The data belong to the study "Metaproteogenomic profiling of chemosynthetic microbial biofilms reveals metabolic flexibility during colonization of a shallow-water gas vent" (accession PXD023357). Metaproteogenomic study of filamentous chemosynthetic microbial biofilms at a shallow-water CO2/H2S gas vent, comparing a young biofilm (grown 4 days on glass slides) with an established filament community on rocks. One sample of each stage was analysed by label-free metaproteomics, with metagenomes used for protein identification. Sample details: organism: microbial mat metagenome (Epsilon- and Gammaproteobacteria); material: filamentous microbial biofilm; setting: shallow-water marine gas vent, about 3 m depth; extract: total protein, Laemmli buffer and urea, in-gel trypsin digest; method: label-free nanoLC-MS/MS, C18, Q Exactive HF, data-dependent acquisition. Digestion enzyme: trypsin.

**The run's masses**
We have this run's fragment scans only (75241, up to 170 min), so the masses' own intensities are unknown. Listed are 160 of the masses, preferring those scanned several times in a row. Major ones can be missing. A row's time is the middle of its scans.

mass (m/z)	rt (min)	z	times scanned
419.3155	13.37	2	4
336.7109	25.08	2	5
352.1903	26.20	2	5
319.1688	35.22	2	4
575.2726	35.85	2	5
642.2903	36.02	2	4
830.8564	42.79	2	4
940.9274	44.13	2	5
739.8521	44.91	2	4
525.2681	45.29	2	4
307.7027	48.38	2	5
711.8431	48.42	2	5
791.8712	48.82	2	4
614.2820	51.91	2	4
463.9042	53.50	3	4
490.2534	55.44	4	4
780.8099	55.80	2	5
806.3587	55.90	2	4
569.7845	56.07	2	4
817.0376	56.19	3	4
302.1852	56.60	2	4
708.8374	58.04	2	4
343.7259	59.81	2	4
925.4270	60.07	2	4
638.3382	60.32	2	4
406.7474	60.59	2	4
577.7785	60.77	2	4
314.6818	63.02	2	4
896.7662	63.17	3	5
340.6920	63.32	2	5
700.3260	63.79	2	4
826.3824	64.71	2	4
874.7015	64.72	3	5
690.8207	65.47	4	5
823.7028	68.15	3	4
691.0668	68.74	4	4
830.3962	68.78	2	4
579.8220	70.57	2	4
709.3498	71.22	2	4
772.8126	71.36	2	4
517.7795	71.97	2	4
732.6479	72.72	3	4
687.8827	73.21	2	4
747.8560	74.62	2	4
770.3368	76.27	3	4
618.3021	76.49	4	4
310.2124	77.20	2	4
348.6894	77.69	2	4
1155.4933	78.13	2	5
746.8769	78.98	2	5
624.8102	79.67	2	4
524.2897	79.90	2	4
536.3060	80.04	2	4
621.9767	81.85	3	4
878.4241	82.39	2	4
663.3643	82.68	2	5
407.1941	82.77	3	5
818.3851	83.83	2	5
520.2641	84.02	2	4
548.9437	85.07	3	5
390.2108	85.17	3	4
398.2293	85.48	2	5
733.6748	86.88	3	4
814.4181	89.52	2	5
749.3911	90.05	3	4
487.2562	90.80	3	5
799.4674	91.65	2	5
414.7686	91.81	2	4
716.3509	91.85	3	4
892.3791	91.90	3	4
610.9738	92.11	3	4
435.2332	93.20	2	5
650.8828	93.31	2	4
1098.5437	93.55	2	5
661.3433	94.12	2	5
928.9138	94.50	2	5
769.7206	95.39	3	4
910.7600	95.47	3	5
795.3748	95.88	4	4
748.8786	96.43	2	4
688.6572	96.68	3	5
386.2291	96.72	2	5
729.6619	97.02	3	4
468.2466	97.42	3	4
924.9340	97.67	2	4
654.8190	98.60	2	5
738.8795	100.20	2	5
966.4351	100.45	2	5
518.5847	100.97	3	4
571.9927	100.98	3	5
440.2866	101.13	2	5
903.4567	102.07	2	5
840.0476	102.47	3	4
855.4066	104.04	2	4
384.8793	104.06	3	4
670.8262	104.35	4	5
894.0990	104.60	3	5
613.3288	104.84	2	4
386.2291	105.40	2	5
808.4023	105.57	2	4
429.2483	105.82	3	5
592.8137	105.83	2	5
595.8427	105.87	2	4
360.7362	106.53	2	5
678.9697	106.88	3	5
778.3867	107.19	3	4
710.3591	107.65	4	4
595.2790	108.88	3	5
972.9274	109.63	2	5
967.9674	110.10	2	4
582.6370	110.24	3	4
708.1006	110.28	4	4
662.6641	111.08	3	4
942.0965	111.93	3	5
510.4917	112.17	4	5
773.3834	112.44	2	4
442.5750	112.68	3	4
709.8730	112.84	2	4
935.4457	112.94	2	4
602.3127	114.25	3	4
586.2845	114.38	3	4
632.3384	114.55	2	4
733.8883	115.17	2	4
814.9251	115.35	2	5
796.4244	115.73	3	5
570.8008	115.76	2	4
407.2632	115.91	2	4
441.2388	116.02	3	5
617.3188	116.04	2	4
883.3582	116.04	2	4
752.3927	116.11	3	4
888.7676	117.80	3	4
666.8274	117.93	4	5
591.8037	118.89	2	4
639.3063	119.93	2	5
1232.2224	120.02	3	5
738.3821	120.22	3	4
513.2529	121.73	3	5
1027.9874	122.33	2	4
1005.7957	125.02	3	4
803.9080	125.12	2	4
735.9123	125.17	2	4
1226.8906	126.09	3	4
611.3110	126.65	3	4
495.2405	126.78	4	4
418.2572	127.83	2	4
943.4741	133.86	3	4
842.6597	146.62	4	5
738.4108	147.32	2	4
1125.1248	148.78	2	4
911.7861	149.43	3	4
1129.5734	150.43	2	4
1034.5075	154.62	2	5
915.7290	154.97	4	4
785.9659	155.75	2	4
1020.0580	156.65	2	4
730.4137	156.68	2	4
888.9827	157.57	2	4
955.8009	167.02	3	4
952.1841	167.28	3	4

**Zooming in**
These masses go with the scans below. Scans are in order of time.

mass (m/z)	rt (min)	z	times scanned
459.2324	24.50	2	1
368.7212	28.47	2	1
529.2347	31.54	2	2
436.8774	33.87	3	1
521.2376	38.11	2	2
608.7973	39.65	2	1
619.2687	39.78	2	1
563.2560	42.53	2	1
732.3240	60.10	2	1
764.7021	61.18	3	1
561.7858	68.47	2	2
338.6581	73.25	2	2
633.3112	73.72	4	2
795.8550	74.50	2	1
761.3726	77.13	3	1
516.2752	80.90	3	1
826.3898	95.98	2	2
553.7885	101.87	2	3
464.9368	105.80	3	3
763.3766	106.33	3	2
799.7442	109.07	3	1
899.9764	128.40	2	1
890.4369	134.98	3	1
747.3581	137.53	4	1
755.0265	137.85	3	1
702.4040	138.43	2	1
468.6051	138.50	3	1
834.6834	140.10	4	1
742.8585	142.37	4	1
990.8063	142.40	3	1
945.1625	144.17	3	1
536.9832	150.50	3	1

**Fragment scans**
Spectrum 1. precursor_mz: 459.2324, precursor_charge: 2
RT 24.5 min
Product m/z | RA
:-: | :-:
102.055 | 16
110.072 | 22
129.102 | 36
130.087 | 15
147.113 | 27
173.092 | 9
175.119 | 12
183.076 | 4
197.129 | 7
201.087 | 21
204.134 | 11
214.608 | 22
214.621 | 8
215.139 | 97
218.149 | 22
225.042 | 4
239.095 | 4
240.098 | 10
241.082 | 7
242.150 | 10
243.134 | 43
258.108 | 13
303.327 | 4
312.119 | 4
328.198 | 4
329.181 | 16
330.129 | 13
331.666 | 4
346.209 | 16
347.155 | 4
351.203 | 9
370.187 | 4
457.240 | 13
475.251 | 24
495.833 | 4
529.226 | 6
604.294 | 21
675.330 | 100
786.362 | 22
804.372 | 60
Ranking:
1. IEAEEQAK (99%)
Explained peaks: 102.055 immonium E | 129.102 y1-H2O | 130.087 y1-NH3 | 147.113 y1 | 173.092 int EA-CO | 183.076 int EA-H2O | 201.087 int EA | 215.139 a2 | 218.149 y2 | 240.098 int EQ-H2O | 243.134 b2 | 258.108 int EQ | 312.119 int EAE-H2O | 328.198 y3-H2O | 329.181 y3-NH3 | 330.129 int EAE | 346.209 y3 | 457.240 y4-H2O | 475.251 y4 | 604.294 y5 | 675.330 y6 | 786.362 y7-H2O | 804.372 y7

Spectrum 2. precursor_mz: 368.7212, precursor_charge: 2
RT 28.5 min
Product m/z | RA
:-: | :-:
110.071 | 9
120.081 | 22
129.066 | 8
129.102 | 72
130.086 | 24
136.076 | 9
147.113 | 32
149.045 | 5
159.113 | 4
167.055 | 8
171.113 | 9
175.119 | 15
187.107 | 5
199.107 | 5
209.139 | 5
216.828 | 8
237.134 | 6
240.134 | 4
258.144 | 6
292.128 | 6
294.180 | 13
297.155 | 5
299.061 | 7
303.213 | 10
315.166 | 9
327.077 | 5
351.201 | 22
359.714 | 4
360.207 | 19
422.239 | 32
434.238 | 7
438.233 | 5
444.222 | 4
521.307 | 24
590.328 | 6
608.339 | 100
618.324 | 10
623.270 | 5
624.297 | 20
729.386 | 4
Ranking:
1. KSVAGFK (98%)
Explained peaks: 120.081 immonium F | 129.066 int AG | 129.102 y1-H2O | 130.086 y1-NH3 | 147.113 y1 | 159.113 int SV-CO | 171.113 int VA | 187.107 int SV | 199.107 b2-NH3 | 240.134 int SVA-H2O | 258.144 int SVA | 294.180 y2 | 315.166 int SVAG | 351.201 y3 | 359.714 prec-H2O(2+) | 360.207 prec-NH3(2+) | 422.239 y4 | 521.307 y5 | 590.328 b6 | 608.339 y6

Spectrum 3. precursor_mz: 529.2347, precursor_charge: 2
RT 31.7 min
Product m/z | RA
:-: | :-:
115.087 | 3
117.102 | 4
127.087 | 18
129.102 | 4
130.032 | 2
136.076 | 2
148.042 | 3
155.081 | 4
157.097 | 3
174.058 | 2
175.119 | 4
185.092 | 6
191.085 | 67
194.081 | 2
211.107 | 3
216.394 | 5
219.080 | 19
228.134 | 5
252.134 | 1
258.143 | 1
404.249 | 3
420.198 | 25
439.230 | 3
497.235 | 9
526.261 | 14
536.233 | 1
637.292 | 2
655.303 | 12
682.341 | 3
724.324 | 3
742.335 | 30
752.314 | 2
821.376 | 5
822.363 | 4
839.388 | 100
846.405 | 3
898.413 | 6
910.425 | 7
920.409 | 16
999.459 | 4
Ranking:
1. M[+15.9949]APSESYTR (99%)
Explained peaks: 136.076 immonium Y | 155.081 b2-CH4SO | 157.097 int PS-CO | 175.119 y1 | 185.092 int PS | 191.085 a2 | 219.080 b2 | 252.134 b3-CH4SO | 420.198 y7(2+) | 439.230 y3 | 497.235 prec-CH4SO(2+) | 526.261 y4 | 637.292 y5-H2O | 655.303 y5 | 724.324 y6-H2O | 742.335 y6 | 821.376 y7-H2O | 822.363 y7-NH3 | 839.388 y7 | 910.425 y8

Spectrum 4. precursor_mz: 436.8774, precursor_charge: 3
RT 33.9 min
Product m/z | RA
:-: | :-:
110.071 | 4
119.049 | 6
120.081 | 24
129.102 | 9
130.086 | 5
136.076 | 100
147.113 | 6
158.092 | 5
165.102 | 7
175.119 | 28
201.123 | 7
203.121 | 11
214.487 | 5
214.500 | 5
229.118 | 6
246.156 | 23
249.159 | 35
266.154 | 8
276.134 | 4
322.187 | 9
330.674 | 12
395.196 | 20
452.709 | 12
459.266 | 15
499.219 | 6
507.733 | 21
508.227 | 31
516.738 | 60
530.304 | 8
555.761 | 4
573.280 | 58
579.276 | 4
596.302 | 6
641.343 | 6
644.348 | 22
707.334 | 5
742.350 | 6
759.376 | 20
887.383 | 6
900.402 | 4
Ranking:
1. YLQDEEREAR (99%)
Explained peaks: 136.076 immonium Y | 158.092 y1-NH3 | 175.119 y1 | 246.156 y2 | 249.159 a2 | 266.154 y4(2+) | 330.674 y5(2+) | 395.196 y6(2+) | 452.709 y7(2+) | 507.733 y8-H2O(2+) | 508.227 y8-NH3(2+) | 516.738 y8(2+) | 573.280 y9(2+) | 887.383 y7-NH3

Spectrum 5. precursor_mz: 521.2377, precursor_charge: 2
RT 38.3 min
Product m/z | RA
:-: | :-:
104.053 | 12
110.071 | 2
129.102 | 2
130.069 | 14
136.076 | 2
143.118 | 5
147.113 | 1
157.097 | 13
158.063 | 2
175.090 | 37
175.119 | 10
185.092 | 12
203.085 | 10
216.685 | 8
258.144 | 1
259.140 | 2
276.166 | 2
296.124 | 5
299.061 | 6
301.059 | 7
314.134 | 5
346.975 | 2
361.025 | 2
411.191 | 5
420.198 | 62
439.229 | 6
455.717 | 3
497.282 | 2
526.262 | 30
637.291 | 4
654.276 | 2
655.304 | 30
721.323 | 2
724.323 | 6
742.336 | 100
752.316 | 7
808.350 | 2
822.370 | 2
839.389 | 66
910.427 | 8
Against scan 3, this peptide measures about 15.99 Da lighter. The peaks in common include that scan's y1, y3, y4, y5, y6, y7, y7(2+) and y8. Shifted by that mass: that scan's b2 to 203.085.
Ranking:
1. MAPSESYTR (99%)
Explained peaks: 104.053 immonium M | 136.076 immonium Y | 157.097 int PS-CO | 175.090 a2 | 175.119 y1 | 185.092 int PS | 203.085 b2 | 259.140 y2-NH3 | 276.166 y2 | 296.124 int PSE-H2O | 314.134 int PSE | 411.191 y7-H2O(2+) | 420.198 y7(2+) | 439.229 y3 | 455.717 y8(2+) | 526.262 y4 | 637.291 y5-H2O | 655.304 y5 | 724.323 y6-H2O | 742.336 y6 | 822.370 y7-NH3 | 839.389 y7 | 910.427 y8

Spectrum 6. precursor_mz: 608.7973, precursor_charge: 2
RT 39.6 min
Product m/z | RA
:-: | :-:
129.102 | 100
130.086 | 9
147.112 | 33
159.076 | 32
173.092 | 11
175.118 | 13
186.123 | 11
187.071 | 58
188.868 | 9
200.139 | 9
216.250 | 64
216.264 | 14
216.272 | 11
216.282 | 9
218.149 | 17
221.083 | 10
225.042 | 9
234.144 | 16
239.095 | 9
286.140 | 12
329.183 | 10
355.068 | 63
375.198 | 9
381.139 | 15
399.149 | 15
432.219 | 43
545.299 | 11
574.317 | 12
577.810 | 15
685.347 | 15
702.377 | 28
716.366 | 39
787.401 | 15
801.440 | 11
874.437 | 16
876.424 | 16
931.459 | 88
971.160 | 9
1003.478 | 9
Ranking:
1. DAVGSAGNLGGGNK (99%)
Explained peaks: 129.102 y1-H2O | 130.086 y1-NH3 | 147.112 y1 | 159.076 a2 | 187.071 b2 | 286.140 b3 | 375.198 y4 | 432.219 y5 | 545.299 y6 | 716.366 y8 | 787.401 y9 | 874.437 y10 | 931.459 y11

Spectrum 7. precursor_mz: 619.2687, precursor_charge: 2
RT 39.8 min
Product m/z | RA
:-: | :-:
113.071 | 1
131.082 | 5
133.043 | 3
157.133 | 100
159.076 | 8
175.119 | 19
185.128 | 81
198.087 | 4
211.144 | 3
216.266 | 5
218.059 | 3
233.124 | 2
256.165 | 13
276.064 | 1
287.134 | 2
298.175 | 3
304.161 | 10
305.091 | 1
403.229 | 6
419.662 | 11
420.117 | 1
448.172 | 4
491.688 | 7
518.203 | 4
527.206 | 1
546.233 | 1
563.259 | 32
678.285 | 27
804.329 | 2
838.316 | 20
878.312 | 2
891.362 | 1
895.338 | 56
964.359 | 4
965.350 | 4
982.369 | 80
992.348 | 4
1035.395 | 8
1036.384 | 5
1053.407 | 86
Ranking:
1. ALASM[+15.9949]SDC[+57.0215]NPR (40%)
Explained peaks: 131.082 int AS-CO | 133.043 immonium C(cam) | 157.133 a2 | 159.076 int AS | 175.119 y1 | 185.128 b2 | 256.165 b3 | 276.064 int DC[+57.0215] | 448.172 y7(2+) | 491.688 y8(2+) | 518.203 y9-H2O(2+) | 527.206 y9(2+) | 878.312 y7-NH3 | 895.338 y7 | 964.359 y8-H2O | 965.350 y8-NH3 | 982.369 y8 | 1035.395 y9-H2O | 1036.384 y9-NH3 | 1053.407 y9

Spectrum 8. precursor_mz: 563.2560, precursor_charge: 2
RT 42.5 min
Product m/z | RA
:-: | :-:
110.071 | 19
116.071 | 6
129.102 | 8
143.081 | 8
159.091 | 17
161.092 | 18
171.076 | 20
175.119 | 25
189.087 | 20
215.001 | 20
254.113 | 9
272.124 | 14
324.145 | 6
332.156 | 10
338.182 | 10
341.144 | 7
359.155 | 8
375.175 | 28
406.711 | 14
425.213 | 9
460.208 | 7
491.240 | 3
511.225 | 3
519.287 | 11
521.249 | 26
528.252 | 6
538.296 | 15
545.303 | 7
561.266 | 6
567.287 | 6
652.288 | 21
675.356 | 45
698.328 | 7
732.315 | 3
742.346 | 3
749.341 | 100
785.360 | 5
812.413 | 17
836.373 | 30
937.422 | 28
Ranking:
1. TSTSPMGGTMR (99%)
Explained peaks: 161.092 a2 | 171.076 b2-H2O | 175.119 y1 | 189.087 b2 | 272.124 b3-H2O | 359.155 b4-H2O | 375.175 y7(2+) | 460.208 y9-H2O(2+) | 521.249 y5 | 652.288 y6 | 732.315 y7-NH3 | 749.341 y7 | 836.373 y8 | 937.422 y9

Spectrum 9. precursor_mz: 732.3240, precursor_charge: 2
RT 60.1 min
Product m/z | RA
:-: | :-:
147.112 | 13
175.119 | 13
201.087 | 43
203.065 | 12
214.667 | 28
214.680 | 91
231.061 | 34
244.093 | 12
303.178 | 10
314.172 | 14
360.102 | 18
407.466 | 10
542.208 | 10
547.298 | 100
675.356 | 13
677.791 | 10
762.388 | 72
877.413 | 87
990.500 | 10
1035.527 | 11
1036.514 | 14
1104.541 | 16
Ranking:
1. DDENIN[+0.9840]SQPFQR (99%)
Explained peaks: 175.119 y1 | 203.065 a2 | 231.061 b2 | 244.093 int EN | 303.178 y2 | 360.102 b3 | 547.298 y4 | 675.356 y5 | 762.388 y6 | 877.413 y7 | 990.500 y8 | 1104.541 y9

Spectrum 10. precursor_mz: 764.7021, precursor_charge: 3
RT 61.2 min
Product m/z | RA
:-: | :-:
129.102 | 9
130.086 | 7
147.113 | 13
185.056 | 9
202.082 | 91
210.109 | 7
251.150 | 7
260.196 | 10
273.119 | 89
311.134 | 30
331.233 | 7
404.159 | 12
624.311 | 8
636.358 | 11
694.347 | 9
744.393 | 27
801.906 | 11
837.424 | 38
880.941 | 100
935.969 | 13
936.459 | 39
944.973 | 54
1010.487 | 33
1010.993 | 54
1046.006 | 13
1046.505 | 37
Ranking:
1. SNAMQSADSEAQINRQETALK (99%)
Explained peaks: 129.102 y1-H2O | 130.086 y1-NH3 | 147.113 y1 | 185.056 b2-NH3 | 202.082 b2 | 260.196 y2 | 273.119 b3 | 331.233 y3 | 404.159 b4 | 636.358 y11(2+) | 744.393 y13(2+) | 801.906 y14(2+) | 837.424 y15(2+) | 880.941 y16(2+) | 935.969 y17-H2O(2+) | 936.459 y17-NH3(2+) | 944.973 y17(2+) | 1010.487 y18(2+) | 1010.993 y18(2+)+i | 1046.006 y19(2+)

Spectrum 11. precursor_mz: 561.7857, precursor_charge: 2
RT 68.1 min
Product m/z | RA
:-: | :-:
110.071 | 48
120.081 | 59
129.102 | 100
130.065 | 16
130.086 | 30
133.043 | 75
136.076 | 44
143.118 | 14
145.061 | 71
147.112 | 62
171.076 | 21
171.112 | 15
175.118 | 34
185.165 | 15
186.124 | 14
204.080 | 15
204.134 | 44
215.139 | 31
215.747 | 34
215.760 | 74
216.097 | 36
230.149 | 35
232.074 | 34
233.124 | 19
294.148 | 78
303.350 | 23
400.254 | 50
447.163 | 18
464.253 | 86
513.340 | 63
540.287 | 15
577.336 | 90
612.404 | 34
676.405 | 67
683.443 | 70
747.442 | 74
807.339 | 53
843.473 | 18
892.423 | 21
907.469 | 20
Ranking:
1. SGAC[+57.0215]AVLGIM[+15.9949]K (99%)
Explained peaks: 129.102 y1-H2O | 130.086 y1-NH3 | 133.043 immonium C(cam) | 145.061 b2 | 147.112 y1 | 216.097 b3 | 230.149 y2-CH4SO | 294.148 y2 | 400.254 y4-CH4SO | 447.163 b5 | 464.253 y4 | 513.340 y5-CH4SO | 577.336 y5 | 612.404 y6-CH4SO | 676.405 y6 | 683.443 y7-CH4SO | 747.442 y7 | 843.473 y8-CH4SO | 907.469 y8

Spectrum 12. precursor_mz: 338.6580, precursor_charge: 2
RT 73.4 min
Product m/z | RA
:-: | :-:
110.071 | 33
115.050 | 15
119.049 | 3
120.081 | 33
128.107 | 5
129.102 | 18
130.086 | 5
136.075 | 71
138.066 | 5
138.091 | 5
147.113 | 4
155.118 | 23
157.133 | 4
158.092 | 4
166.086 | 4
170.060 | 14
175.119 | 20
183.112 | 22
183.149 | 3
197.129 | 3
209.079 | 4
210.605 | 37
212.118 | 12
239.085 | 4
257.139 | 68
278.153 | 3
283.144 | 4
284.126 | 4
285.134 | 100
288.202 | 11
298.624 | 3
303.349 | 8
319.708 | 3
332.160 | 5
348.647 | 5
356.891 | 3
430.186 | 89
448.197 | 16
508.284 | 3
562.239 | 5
Ranking: none found

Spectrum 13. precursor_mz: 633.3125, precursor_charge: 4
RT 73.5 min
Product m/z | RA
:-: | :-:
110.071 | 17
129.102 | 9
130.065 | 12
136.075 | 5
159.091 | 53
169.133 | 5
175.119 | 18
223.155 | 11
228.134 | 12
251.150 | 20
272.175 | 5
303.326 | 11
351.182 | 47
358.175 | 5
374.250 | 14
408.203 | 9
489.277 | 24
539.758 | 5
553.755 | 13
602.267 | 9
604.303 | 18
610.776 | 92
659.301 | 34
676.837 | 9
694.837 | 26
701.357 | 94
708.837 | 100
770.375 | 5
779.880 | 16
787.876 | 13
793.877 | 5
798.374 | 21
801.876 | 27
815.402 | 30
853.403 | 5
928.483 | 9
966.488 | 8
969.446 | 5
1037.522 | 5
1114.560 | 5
Ranking:
1. HLM[+15.9949]EISQNHNPVWINPDDAKR (99%)
Explained peaks: 110.071 immonium H | 159.091 immonium W | 175.119 y1 | 223.155 a2 | 228.134 int IN | 251.150 b2 | 351.182 y6(2+) | 374.250 y3 | 408.203 y7(2+) | 489.277 y4 | 553.755 b9(2+) | 602.267 b10-NH3(2+) | 604.303 y5 | 610.776 b10(2+) | 659.301 b11(2+) | 701.357 y6 | 708.837 b12(2+) | 798.374 y7-NH3 | 801.876 b13(2+) | 815.402 y7 | 928.483 y8 | 969.446 b8 | 1114.560 y9

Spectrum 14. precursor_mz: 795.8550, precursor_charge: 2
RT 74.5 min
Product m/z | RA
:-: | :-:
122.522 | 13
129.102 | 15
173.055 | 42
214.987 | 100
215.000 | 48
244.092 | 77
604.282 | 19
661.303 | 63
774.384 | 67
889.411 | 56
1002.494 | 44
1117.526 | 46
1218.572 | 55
Ranking:
1. DGAETDLDLGHYER (99%)
Explained peaks: 173.055 b2 | 244.092 b3 | 604.282 y4 | 661.303 y5 | 774.384 y6 | 889.411 y7 | 1002.494 y8 | 1117.526 y9 | 1218.572 y10

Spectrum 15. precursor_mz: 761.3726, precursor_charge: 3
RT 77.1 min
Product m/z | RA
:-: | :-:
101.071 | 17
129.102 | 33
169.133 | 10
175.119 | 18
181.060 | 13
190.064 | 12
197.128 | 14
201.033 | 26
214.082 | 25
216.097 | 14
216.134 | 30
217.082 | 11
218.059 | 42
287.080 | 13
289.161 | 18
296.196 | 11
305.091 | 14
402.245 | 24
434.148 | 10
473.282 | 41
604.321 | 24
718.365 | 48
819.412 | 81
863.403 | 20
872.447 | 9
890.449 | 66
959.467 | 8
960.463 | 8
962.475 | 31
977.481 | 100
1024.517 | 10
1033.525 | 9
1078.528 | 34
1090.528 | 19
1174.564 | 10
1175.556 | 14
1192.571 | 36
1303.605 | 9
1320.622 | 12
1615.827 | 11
Ranking: unidentified

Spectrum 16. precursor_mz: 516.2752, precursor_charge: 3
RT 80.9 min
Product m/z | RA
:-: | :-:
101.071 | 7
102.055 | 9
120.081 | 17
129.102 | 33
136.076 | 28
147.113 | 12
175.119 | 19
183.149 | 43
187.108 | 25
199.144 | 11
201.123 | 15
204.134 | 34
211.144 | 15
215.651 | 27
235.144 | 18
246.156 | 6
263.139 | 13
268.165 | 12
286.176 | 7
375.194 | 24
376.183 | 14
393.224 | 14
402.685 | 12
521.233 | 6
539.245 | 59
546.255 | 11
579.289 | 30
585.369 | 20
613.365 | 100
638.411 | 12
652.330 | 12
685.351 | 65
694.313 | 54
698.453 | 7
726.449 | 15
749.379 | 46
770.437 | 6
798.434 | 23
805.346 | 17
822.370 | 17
Ranking:
1. KALAGEDIPIYGDGK (99%)
Explained peaks: 102.055 immonium E | 129.102 y1-H2O | 136.076 immonium Y | 147.113 y1 | 187.108 y2-NH3 | 204.134 y2 | 375.194 y7(2+) | 376.183 y4 | 521.233 y5-H2O | 539.245 y5 | 546.255 int PIYGD | 652.330 y6 | 685.351 b7 | 749.379 y7 | 770.437 a8 | 798.434 b8

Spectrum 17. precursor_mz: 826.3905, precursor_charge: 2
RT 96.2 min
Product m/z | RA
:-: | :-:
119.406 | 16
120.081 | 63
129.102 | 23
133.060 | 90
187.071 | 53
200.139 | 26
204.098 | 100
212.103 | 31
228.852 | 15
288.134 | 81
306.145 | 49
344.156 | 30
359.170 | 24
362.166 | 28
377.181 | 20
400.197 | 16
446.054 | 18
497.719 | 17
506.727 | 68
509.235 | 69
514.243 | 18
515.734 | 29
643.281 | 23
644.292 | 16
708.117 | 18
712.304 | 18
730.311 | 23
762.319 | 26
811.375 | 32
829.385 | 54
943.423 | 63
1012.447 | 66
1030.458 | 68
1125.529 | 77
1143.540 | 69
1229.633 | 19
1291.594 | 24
Ranking:
1. VYHNESVNSIFGTAN (99%)
Explained peaks: 120.081 immonium F | 133.060 y1 | 187.071 y2-NH3 | 204.098 y2 | 288.134 int FGT-H2O | 306.145 int FGT | 344.156 y4-H2O | 362.166 y4 | 377.181 int FGTA | 400.197 b3 | 506.727 b9-H2O(2+) | 509.235 y5 | 514.243 b4 | 515.734 b9(2+) | 643.281 b5 | 712.304 b6-H2O | 730.311 b6 | 811.375 b7-H2O | 829.385 b7 | 943.423 b8 | 1012.447 b9-H2O | 1030.458 b9 | 1125.529 b10-H2O | 1143.540 b10

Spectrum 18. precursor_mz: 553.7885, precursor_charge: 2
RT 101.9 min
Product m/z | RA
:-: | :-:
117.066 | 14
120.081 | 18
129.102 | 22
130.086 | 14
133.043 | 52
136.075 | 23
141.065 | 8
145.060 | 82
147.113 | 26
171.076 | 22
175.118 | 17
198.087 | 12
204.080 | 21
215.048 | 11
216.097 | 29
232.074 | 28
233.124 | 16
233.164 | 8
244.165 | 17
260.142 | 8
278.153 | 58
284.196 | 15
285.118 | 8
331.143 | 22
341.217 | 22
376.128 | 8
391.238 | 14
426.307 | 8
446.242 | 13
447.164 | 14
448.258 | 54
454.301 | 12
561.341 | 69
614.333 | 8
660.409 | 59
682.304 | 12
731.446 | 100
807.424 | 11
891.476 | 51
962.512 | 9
Compared with scan 11, the neutral mass is about 15.99 Da lighter. Recurring here: that scan's b2, b3, b5 and y1. Moved by the same mass: that scan's y2 to 278.153, y4 to 448.258, y5 to 561.341, y6 to 660.409, y7 to 731.446.
Ranking:
1. SGAC[+57.0215]AVLGIMK (99%)
Explained peaks: 117.066 a2 | 129.102 y1-H2O | 130.086 y1-NH3 | 133.043 immonium C(cam) | 145.060 b2 | 147.113 y1 | 198.087 b3-H2O | 204.080 int AC[+57.0215]-CO | 216.097 b3 | 232.074 int AC[+57.0215] | 260.142 y2-H2O | 278.153 y2 | 284.196 int AVL | 331.143 int C[+57.0215]AV | 341.217 int AVLG | 376.128 b4 | 391.238 y3 | 446.242 y8(2+) | 447.164 b5 | 448.258 y4 | 561.341 y5 | 660.409 y6 | 731.446 y7 | 891.476 y8 | 962.512 y9

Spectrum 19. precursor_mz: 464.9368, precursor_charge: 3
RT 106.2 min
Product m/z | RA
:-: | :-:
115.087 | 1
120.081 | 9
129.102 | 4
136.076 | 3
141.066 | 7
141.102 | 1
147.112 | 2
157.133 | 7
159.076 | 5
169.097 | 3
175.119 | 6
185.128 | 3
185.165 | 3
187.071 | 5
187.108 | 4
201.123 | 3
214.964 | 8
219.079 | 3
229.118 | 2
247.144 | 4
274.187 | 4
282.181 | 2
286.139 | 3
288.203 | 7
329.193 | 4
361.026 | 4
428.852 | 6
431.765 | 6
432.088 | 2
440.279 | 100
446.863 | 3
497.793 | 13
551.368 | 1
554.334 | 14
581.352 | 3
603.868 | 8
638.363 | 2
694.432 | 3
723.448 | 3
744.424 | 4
Ranking:
1. ADVLDPALLRPGR (99%)
Explained peaks: 141.102 int PA-CO | 157.133 int AL-CO | 159.076 a2 | 169.097 int PA | 175.119 y1 | 185.128 int AL | 187.071 b2 | 201.123 int LD-CO | 229.118 int LD | 282.181 int PAL | 286.139 b3 | 329.193 y3 | 431.765 y8-NH3(2+) | 440.279 y8(2+) | 497.793 y9(2+) | 551.368 int PALLR | 554.334 y10(2+) | 581.352 y5-NH3 | 603.868 y11(2+) | 694.432 y6-NH3

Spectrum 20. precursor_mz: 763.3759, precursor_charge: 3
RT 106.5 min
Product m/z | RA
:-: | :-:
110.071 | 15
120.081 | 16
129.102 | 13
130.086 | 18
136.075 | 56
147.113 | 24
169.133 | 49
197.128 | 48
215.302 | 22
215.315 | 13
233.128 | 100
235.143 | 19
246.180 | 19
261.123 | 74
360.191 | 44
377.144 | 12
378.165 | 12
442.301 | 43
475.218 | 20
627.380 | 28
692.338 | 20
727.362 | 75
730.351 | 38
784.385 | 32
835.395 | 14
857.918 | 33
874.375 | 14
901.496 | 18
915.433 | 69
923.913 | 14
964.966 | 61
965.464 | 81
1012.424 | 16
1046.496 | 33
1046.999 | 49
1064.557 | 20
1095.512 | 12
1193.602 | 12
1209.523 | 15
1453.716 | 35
Ranking:
1. VPYVDFNPYEYHHGQPVVK (99%)
Explained peaks: 110.071 immonium H | 120.081 immonium F | 129.102 y1-H2O | 130.086 y1-NH3 | 136.075 immonium Y | 147.113 y1 | 169.133 a2 | 197.128 b2 | 233.128 int PY-CO | 246.180 y2 | 261.123 int PY | 360.191 b3 | 377.144 int DFN | 378.165 int YVD | 442.301 y4 | 475.218 int PYVD | 627.380 y6 | 727.362 y12(2+) | 730.351 y18(3+) | 784.385 y13(2+) | 835.395 b7 | 857.918 y14(2+) | 901.496 y8 | 915.433 y15(2+) | 923.913 b15(2+) | 964.966 y16(2+) | 965.464 y16(2+)+i | 1046.496 y17(2+) | 1046.999 y17(2+)+i | 1064.557 y9 | 1095.512 b9 | 1193.602 y10 | 1453.716 y12

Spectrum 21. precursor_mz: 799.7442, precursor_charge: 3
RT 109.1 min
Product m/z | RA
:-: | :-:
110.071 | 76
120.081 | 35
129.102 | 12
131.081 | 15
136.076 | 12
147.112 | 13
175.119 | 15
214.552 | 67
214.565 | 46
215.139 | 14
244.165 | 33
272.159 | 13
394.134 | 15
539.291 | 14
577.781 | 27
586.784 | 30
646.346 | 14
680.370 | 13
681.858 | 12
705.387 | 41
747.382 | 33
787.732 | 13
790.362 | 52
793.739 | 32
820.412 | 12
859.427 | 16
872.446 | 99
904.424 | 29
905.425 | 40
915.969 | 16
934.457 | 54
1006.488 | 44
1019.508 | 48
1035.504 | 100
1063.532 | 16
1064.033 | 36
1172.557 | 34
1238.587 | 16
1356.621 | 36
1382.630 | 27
Ranking:
1. SALTGHLMLSTLHTNDATSAISR (90%)
Explained peaks: 110.071 immonium H | 131.081 a2 | 175.119 y1 | 215.139 int LT | 244.165 a3 | 272.159 b3 | 577.781 y11-H2O(2+) | 586.784 y11(2+) | 680.370 b7 | 681.858 b13(2+) | 705.387 y7 | 793.739 prec-H2O(3+) | 820.412 y8 | 859.427 y16(2+) | 915.969 y17(2+) | 934.457 y9 | 1035.504 y10 | 1063.532 y20(2+) | 1064.033 y20(2+)+i | 1172.557 y11

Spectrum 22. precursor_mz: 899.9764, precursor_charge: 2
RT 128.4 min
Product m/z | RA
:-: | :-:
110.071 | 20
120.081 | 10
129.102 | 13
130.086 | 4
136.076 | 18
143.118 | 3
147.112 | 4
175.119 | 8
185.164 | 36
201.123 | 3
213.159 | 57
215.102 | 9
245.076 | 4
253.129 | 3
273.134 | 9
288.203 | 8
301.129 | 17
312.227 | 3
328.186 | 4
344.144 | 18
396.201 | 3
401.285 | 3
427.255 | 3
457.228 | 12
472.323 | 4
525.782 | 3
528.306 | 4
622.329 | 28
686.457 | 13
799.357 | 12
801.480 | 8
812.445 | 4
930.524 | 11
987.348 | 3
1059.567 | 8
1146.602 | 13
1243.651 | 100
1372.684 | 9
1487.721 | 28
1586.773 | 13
Ranking:
1. VIVDEPSEEDTIAILR (99%)
Explained peaks: 175.119 y1 | 185.164 a2 | 213.159 b2 | 215.102 int VD | 245.076 int DE | 288.203 y2 | 312.227 b3 | 328.186 int IVD | 344.144 int VDE | 401.285 y3 | 427.255 b4 | 457.228 int IVDE | 472.323 y4 | 622.329 y11(2+) | 686.457 y6 | 801.480 y7 | 930.524 y8 | 1059.567 y9 | 1146.602 y10 | 1243.651 y11 | 1372.684 y12 | 1487.721 y13

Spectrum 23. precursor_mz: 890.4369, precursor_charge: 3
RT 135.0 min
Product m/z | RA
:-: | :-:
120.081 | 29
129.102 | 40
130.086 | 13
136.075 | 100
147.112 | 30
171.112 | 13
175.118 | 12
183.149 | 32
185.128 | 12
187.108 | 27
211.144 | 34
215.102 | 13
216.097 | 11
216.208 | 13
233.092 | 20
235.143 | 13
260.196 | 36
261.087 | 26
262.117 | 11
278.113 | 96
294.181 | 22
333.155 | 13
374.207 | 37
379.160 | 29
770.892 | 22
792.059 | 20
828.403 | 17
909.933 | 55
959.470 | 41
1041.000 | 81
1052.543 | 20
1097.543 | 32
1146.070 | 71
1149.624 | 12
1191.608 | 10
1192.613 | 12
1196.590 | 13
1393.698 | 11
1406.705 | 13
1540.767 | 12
Ranking:
1. YNTPLYVYDFNNITNRYD[+14.0157]ELK (45%)
2. YNTPLYVYDFNNITNR[+14.0157]YDELK (20%)
3. YNTPLYVYDFNNITNRYDE[+14.0157]LK (20%)
Explained peaks, taking the likeliest candidate: 120.081 immonium F | 129.102 y1-H2O | 130.086 y1-NH3 | 136.075 immonium Y | 147.112 y1 | 183.149 int PL-CO | 211.144 int PL | 216.097 int NT | 260.196 y2 | 261.087 b2-NH3 | 262.117 int FN | 278.113 b2 | 374.207 int PLY | 379.160 b3 | 770.892 y12(2+) | 828.403 y13(2+) | 909.933 y14(2+) | 959.470 y15(2+) | 1041.000 y16(2+) | 1052.543 y8 | 1097.543 y17(2+) | 1146.070 y18(2+) | 1196.590 y19(2+) | 1393.698 y11 | 1540.767 y12

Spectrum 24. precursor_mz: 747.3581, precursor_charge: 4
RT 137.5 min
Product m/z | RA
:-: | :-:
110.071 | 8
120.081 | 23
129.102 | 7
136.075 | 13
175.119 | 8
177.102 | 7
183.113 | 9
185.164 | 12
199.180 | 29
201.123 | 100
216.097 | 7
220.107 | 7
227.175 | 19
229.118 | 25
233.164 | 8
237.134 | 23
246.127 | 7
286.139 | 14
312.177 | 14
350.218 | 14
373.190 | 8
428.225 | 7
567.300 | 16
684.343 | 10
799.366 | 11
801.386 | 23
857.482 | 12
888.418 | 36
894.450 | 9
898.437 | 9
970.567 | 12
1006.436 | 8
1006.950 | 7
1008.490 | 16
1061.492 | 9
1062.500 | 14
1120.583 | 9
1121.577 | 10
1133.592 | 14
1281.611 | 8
Ranking:
1. DLGFDLLVHSNPEGIDM[+15.9949]NISPFEHGSK at M+2 (50%)
Explained peaks: 110.071 immonium H | 120.081 immonium F | 129.102 y1-H2O | 201.123 a2 | 229.118 b2 | 286.139 b3 | 350.218 int LVH | 428.225 y4 | 801.386 y7 | 888.418 y8

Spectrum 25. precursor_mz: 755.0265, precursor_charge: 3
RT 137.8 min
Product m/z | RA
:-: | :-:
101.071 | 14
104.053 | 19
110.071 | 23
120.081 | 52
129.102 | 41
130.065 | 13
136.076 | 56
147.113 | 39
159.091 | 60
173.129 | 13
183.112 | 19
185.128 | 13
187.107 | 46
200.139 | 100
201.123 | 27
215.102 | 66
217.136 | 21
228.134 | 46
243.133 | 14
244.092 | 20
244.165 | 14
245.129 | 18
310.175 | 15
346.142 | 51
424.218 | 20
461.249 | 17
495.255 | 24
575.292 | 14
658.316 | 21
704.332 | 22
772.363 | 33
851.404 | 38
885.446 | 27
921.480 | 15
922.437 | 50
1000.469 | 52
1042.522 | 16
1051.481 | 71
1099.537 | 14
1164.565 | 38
Ranking:
1. NIWTTFSADQVDLNYANYK (99%)
Explained peaks: 101.071 immonium Q | 120.081 immonium F | 129.102 y1-H2O | 136.076 immonium Y | 147.113 y1 | 159.091 immonium W | 187.107 int VD-CO | 200.139 a2 | 215.102 int VD | 228.134 b2 | 244.092 int DQ | 310.175 y2 | 424.218 y3 | 495.255 y4 | 658.316 y5 | 772.363 y6 | 885.446 y7 | 1000.469 y8 | 1099.537 y9

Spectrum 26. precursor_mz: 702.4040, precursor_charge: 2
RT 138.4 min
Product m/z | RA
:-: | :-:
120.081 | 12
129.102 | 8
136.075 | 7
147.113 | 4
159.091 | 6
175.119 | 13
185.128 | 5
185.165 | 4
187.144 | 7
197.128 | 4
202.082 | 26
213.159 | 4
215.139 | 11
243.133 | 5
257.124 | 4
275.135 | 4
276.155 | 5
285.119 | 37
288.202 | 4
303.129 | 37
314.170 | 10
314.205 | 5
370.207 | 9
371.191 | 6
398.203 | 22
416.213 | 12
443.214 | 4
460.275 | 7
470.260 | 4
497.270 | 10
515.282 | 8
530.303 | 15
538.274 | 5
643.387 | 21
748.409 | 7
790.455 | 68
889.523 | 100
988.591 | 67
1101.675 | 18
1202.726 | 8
Ranking:
1. SNTIVVFINQIR (99%)
Explained peaks: 120.081 immonium F | 175.119 y1 | 185.165 int IV-CO | 187.144 int TI-CO | 197.128 int TI-H2O | 202.082 b2 | 213.159 int IV | 215.139 int TI | 275.135 a3 | 285.119 b3-H2O | 288.202 y2 | 303.129 b3 | 314.205 int TIV | 398.203 b4-H2O | 416.213 b4 | 497.270 b5-H2O | 515.282 b5 | 530.303 y4 | 643.387 y5 | 790.455 y6 | 889.523 y7 | 988.591 y8 | 1101.675 y9 | 1202.726 y10

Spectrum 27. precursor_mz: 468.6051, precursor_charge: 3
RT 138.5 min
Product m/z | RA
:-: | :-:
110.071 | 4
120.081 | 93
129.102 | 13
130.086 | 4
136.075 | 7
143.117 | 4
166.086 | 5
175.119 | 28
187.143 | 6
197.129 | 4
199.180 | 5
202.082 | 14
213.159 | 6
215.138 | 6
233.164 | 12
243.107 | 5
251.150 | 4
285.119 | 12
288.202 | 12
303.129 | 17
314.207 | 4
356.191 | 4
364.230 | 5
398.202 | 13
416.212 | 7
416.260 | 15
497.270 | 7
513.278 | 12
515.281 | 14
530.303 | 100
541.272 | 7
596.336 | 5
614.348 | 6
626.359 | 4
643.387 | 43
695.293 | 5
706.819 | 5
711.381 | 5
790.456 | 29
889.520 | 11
Same neutral mass as scan 26, in a different charge state and at about the same time. The peaks in common include scan 26's b4, b5, y1, y2, y4, y5, y6 and y7.
Ranking:
1. SNTIVVFINQIR (99%)
Explained peaks: 120.081 immonium F | 175.119 y1 | 187.143 int TI-CO | 197.129 int TI-H2O | 202.082 b2 | 213.159 int IV | 215.138 int TI | 243.107 int NQ | 285.119 b3-H2O | 288.202 y2 | 303.129 b3 | 314.207 int TIV | 356.191 int INQ | 398.202 b4-H2O | 416.212 b4 | 416.260 y3 | 497.270 b5-H2O | 513.278 y4-NH3 | 515.281 b5 | 530.303 y4 | 596.336 b6-H2O | 614.348 b6 | 626.359 y5-NH3 | 643.387 y5 | 790.456 y6 | 889.520 y7

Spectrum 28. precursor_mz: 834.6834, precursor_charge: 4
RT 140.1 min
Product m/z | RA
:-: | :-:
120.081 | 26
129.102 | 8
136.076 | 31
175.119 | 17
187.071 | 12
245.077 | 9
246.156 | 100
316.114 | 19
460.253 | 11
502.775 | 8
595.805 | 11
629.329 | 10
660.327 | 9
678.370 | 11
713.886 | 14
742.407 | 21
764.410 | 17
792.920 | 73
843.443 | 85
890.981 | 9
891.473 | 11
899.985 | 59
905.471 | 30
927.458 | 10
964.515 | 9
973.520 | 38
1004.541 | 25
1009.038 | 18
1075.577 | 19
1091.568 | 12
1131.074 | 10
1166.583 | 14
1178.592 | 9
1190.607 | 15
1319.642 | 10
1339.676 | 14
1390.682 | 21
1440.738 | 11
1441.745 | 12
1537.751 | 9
Ranking:
1. ITR[+14.0157]EEVYVADEAFLTGTAAEITPIRDVDAR (30%)
2. ITREE[+14.0157]VYVADEAFLTGTAAEITPIRDVDAR (25%)
3. ITRE[+14.0157]EVYVADEAFLTGTAAEITPIRDVDAR (25%)
Explained peaks, taking the likeliest candidate: 120.081 immonium F | 136.076 immonium Y | 175.119 y1 | 187.071 int AD | 245.077 int DE | 246.156 y2 | 316.114 int ADE | 460.253 y4 | 502.775 b8(2+) | 595.805 b10(2+) | 660.327 b11(2+) | 678.370 y12(2+) | 713.886 y13(2+) | 742.407 b6 | 764.410 y14(2+) | 792.920 y15(2+) | 843.443 y16(2+) | 890.981 y17-H2O(2+) | 891.473 y17-NH3(2+) | 899.985 y17(2+) | 905.471 b7 | 964.515 y18-H2O(2+) | 973.520 y18(2+) | 1004.541 b8 | 1009.038 y19(2+) | 1075.577 b9 | 1131.074 y21(2+) | 1166.583 y22(2+) | 1190.607 b10 | 1319.642 b11 | 1390.682 b12 | 1537.751 b13

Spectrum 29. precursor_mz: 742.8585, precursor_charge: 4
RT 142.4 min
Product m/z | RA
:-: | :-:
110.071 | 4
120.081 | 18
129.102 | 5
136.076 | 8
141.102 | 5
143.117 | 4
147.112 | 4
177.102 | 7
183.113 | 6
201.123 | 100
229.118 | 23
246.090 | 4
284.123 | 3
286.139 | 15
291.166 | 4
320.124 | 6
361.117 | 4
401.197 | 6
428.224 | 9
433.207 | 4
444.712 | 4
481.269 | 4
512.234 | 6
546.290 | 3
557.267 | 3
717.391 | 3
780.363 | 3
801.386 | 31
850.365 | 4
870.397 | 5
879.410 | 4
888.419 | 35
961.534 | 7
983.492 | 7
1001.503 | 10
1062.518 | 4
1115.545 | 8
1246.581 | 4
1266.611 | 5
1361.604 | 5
Ranking:
1. DLGFDLLVHSNPEGIDMNISPFEHGSK (98%)
Explained peaks: 110.071 immonium H | 120.081 immonium F | 129.102 y1-H2O | 147.112 y1 | 201.123 a2 | 229.118 b2 | 246.090 int MN | 284.123 int PEG | 286.139 b3 | 291.166 y3 | 320.124 int GFD | 361.117 int DMN | 401.197 y7(2+) | 428.224 y4 | 433.207 b4 | 444.712 y8(2+) | 512.234 int PEGID | 557.267 y5 | 801.386 y7 | 879.410 y16(2+) | 888.419 y8 | 983.492 y9-H2O | 1001.503 y9 | 1115.545 y10 | 1246.581 y11 | 1361.604 y12

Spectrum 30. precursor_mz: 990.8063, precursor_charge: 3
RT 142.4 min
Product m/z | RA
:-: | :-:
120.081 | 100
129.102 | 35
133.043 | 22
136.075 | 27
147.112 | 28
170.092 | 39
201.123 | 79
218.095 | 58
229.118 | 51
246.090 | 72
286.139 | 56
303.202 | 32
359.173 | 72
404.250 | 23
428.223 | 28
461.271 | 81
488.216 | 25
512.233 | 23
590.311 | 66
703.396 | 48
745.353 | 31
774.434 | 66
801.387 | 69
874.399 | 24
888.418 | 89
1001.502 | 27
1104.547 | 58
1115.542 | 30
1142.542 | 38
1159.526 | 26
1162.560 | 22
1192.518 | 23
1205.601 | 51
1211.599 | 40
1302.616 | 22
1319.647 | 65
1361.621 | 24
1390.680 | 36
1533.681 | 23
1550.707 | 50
Ranking:
1. DLGFDLLVHSN[+0.9840]PEGIDMNISPFEHGSK at M+1 (65%)
2. DLGFDLLVHSNPEGIDMNISPFEHGSK at M+2 (15%)
3. DLGFDLLVHSNPEGIDMN[+0.9840]ISPFEHGSK at M+1 (5%)
Explained peaks, taking the likeliest candidate: 120.081 immonium F | 129.102 y1-H2O | 147.112 y1 | 201.123 a2 | 229.118 b2 | 286.139 b3 | 359.173 int MNI | 428.223 y4 | 512.233 int PEGID | 801.387 y7 | 888.418 y8 | 1001.502 y9 | 1115.542 y10 | 1361.621 y12

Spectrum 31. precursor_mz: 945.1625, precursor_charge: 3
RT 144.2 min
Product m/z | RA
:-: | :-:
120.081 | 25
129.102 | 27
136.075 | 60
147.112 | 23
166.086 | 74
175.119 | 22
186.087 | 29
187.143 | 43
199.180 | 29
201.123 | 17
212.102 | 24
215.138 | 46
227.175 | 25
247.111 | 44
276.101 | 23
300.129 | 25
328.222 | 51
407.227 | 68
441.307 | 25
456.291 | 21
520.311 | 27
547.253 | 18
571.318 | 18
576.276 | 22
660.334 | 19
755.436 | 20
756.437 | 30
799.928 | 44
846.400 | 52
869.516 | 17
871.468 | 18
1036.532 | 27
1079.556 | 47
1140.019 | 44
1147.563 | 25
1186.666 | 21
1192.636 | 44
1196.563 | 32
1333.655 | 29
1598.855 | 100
Ranking:
1. VM[+15.9949]QTALYNANIPNEFEILHVLPYK (90%)
Explained peaks: 120.081 immonium F | 129.102 y1-H2O | 136.075 immonium Y | 147.112 y1 | 247.111 b2 | 300.129 int NAN | 407.227 y3 | 520.311 y4 | 547.253 b5 | 660.334 b6 | 756.437 y6 | 799.928 y13(2+) | 869.516 y7 | 1598.855 y13

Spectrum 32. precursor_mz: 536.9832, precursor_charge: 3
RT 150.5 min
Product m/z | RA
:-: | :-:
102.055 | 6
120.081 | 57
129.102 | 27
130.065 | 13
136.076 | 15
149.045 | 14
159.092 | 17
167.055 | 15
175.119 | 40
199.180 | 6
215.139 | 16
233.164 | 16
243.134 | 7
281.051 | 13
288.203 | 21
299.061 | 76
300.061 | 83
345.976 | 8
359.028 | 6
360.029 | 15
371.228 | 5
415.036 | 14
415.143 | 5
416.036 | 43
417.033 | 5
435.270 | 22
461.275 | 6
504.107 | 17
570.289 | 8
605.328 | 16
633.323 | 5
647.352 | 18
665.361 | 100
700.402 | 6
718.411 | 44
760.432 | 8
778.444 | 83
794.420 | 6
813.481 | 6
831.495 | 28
Ranking:
1. FKELSLILETFIR (98%)
Explained peaks: 102.055 immonium E | 120.081 immonium F | 175.119 y1 | 215.139 int EL-CO | 243.134 int EL | 288.203 y2 | 371.228 int KEL | 435.270 y3 | 605.328 b5 | 647.352 y5-H2O | 665.361 y5 | 700.402 b6-H2O | 718.411 b6 | 760.432 y6-H2O | 778.444 y6 | 813.481 b7-H2O | 831.495 b7

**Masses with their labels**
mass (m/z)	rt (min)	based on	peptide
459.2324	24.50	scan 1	IEAEEQAK
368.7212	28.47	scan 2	KSVAGFK
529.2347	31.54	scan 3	M[+15.9949]APSESYTR
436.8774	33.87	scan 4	YLQDEEREAR
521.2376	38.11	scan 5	MAPSESYTR
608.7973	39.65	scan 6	DAVGSAGNLGGGNK
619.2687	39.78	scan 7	ALASM[+15.9949]SDC[+57.0215]NPR (only a guess)
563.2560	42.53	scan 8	TSTSPMGGTMR
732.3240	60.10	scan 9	DDENIN[+0.9840]SQPFQR
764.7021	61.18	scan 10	SNAMQSADSEAQINRQETALK
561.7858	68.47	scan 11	SGAC[+57.0215]AVLGIM[+15.9949]K
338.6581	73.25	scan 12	unlabelled
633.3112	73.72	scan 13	HLM[+15.9949]EISQNHNPVWINPDDAKR
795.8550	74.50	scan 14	DGAETDLDLGHYER
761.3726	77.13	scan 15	unlabelled
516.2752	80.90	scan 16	KALAGEDIPIYGDGK
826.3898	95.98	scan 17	VYHNESVNSIFGTAN
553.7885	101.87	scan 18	SGAC[+57.0215]AVLGIMK
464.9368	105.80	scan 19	ADVLDPALLRPGR
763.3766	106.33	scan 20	VPYVDFNPYEYHHGQPVVK
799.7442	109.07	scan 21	SALTGHLMLSTLHTNDATSAISR
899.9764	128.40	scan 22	VIVDEPSEEDTIAILR
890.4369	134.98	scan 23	YNTPLYVYDFNNITNRYD[+14.0157]ELK (site uncertain)
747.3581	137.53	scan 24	DLGFDLLVHSNPEGIDM[+15.9949]NISPFEHGSK at M+2 (uncertain)
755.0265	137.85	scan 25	NIWTTFSADQVDLNYANYK
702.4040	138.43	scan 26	SNTIVVFINQIR
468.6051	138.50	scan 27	SNTIVVFINQIR
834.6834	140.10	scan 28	ITR[+14.0157]EEVYVADEAFLTGTAAEITPIRDVDAR (only a guess)
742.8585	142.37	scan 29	DLGFDLLVHSNPEGIDMNISPFEHGSK
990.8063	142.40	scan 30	DLGFDLLVHSN[+0.9840]PEGIDMNISPFEHGSK at M+1 (uncertain)
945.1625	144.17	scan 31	VM[+15.9949]QTALYNANIPNEFEILHVLPYK
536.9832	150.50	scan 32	FKELSLILETFIR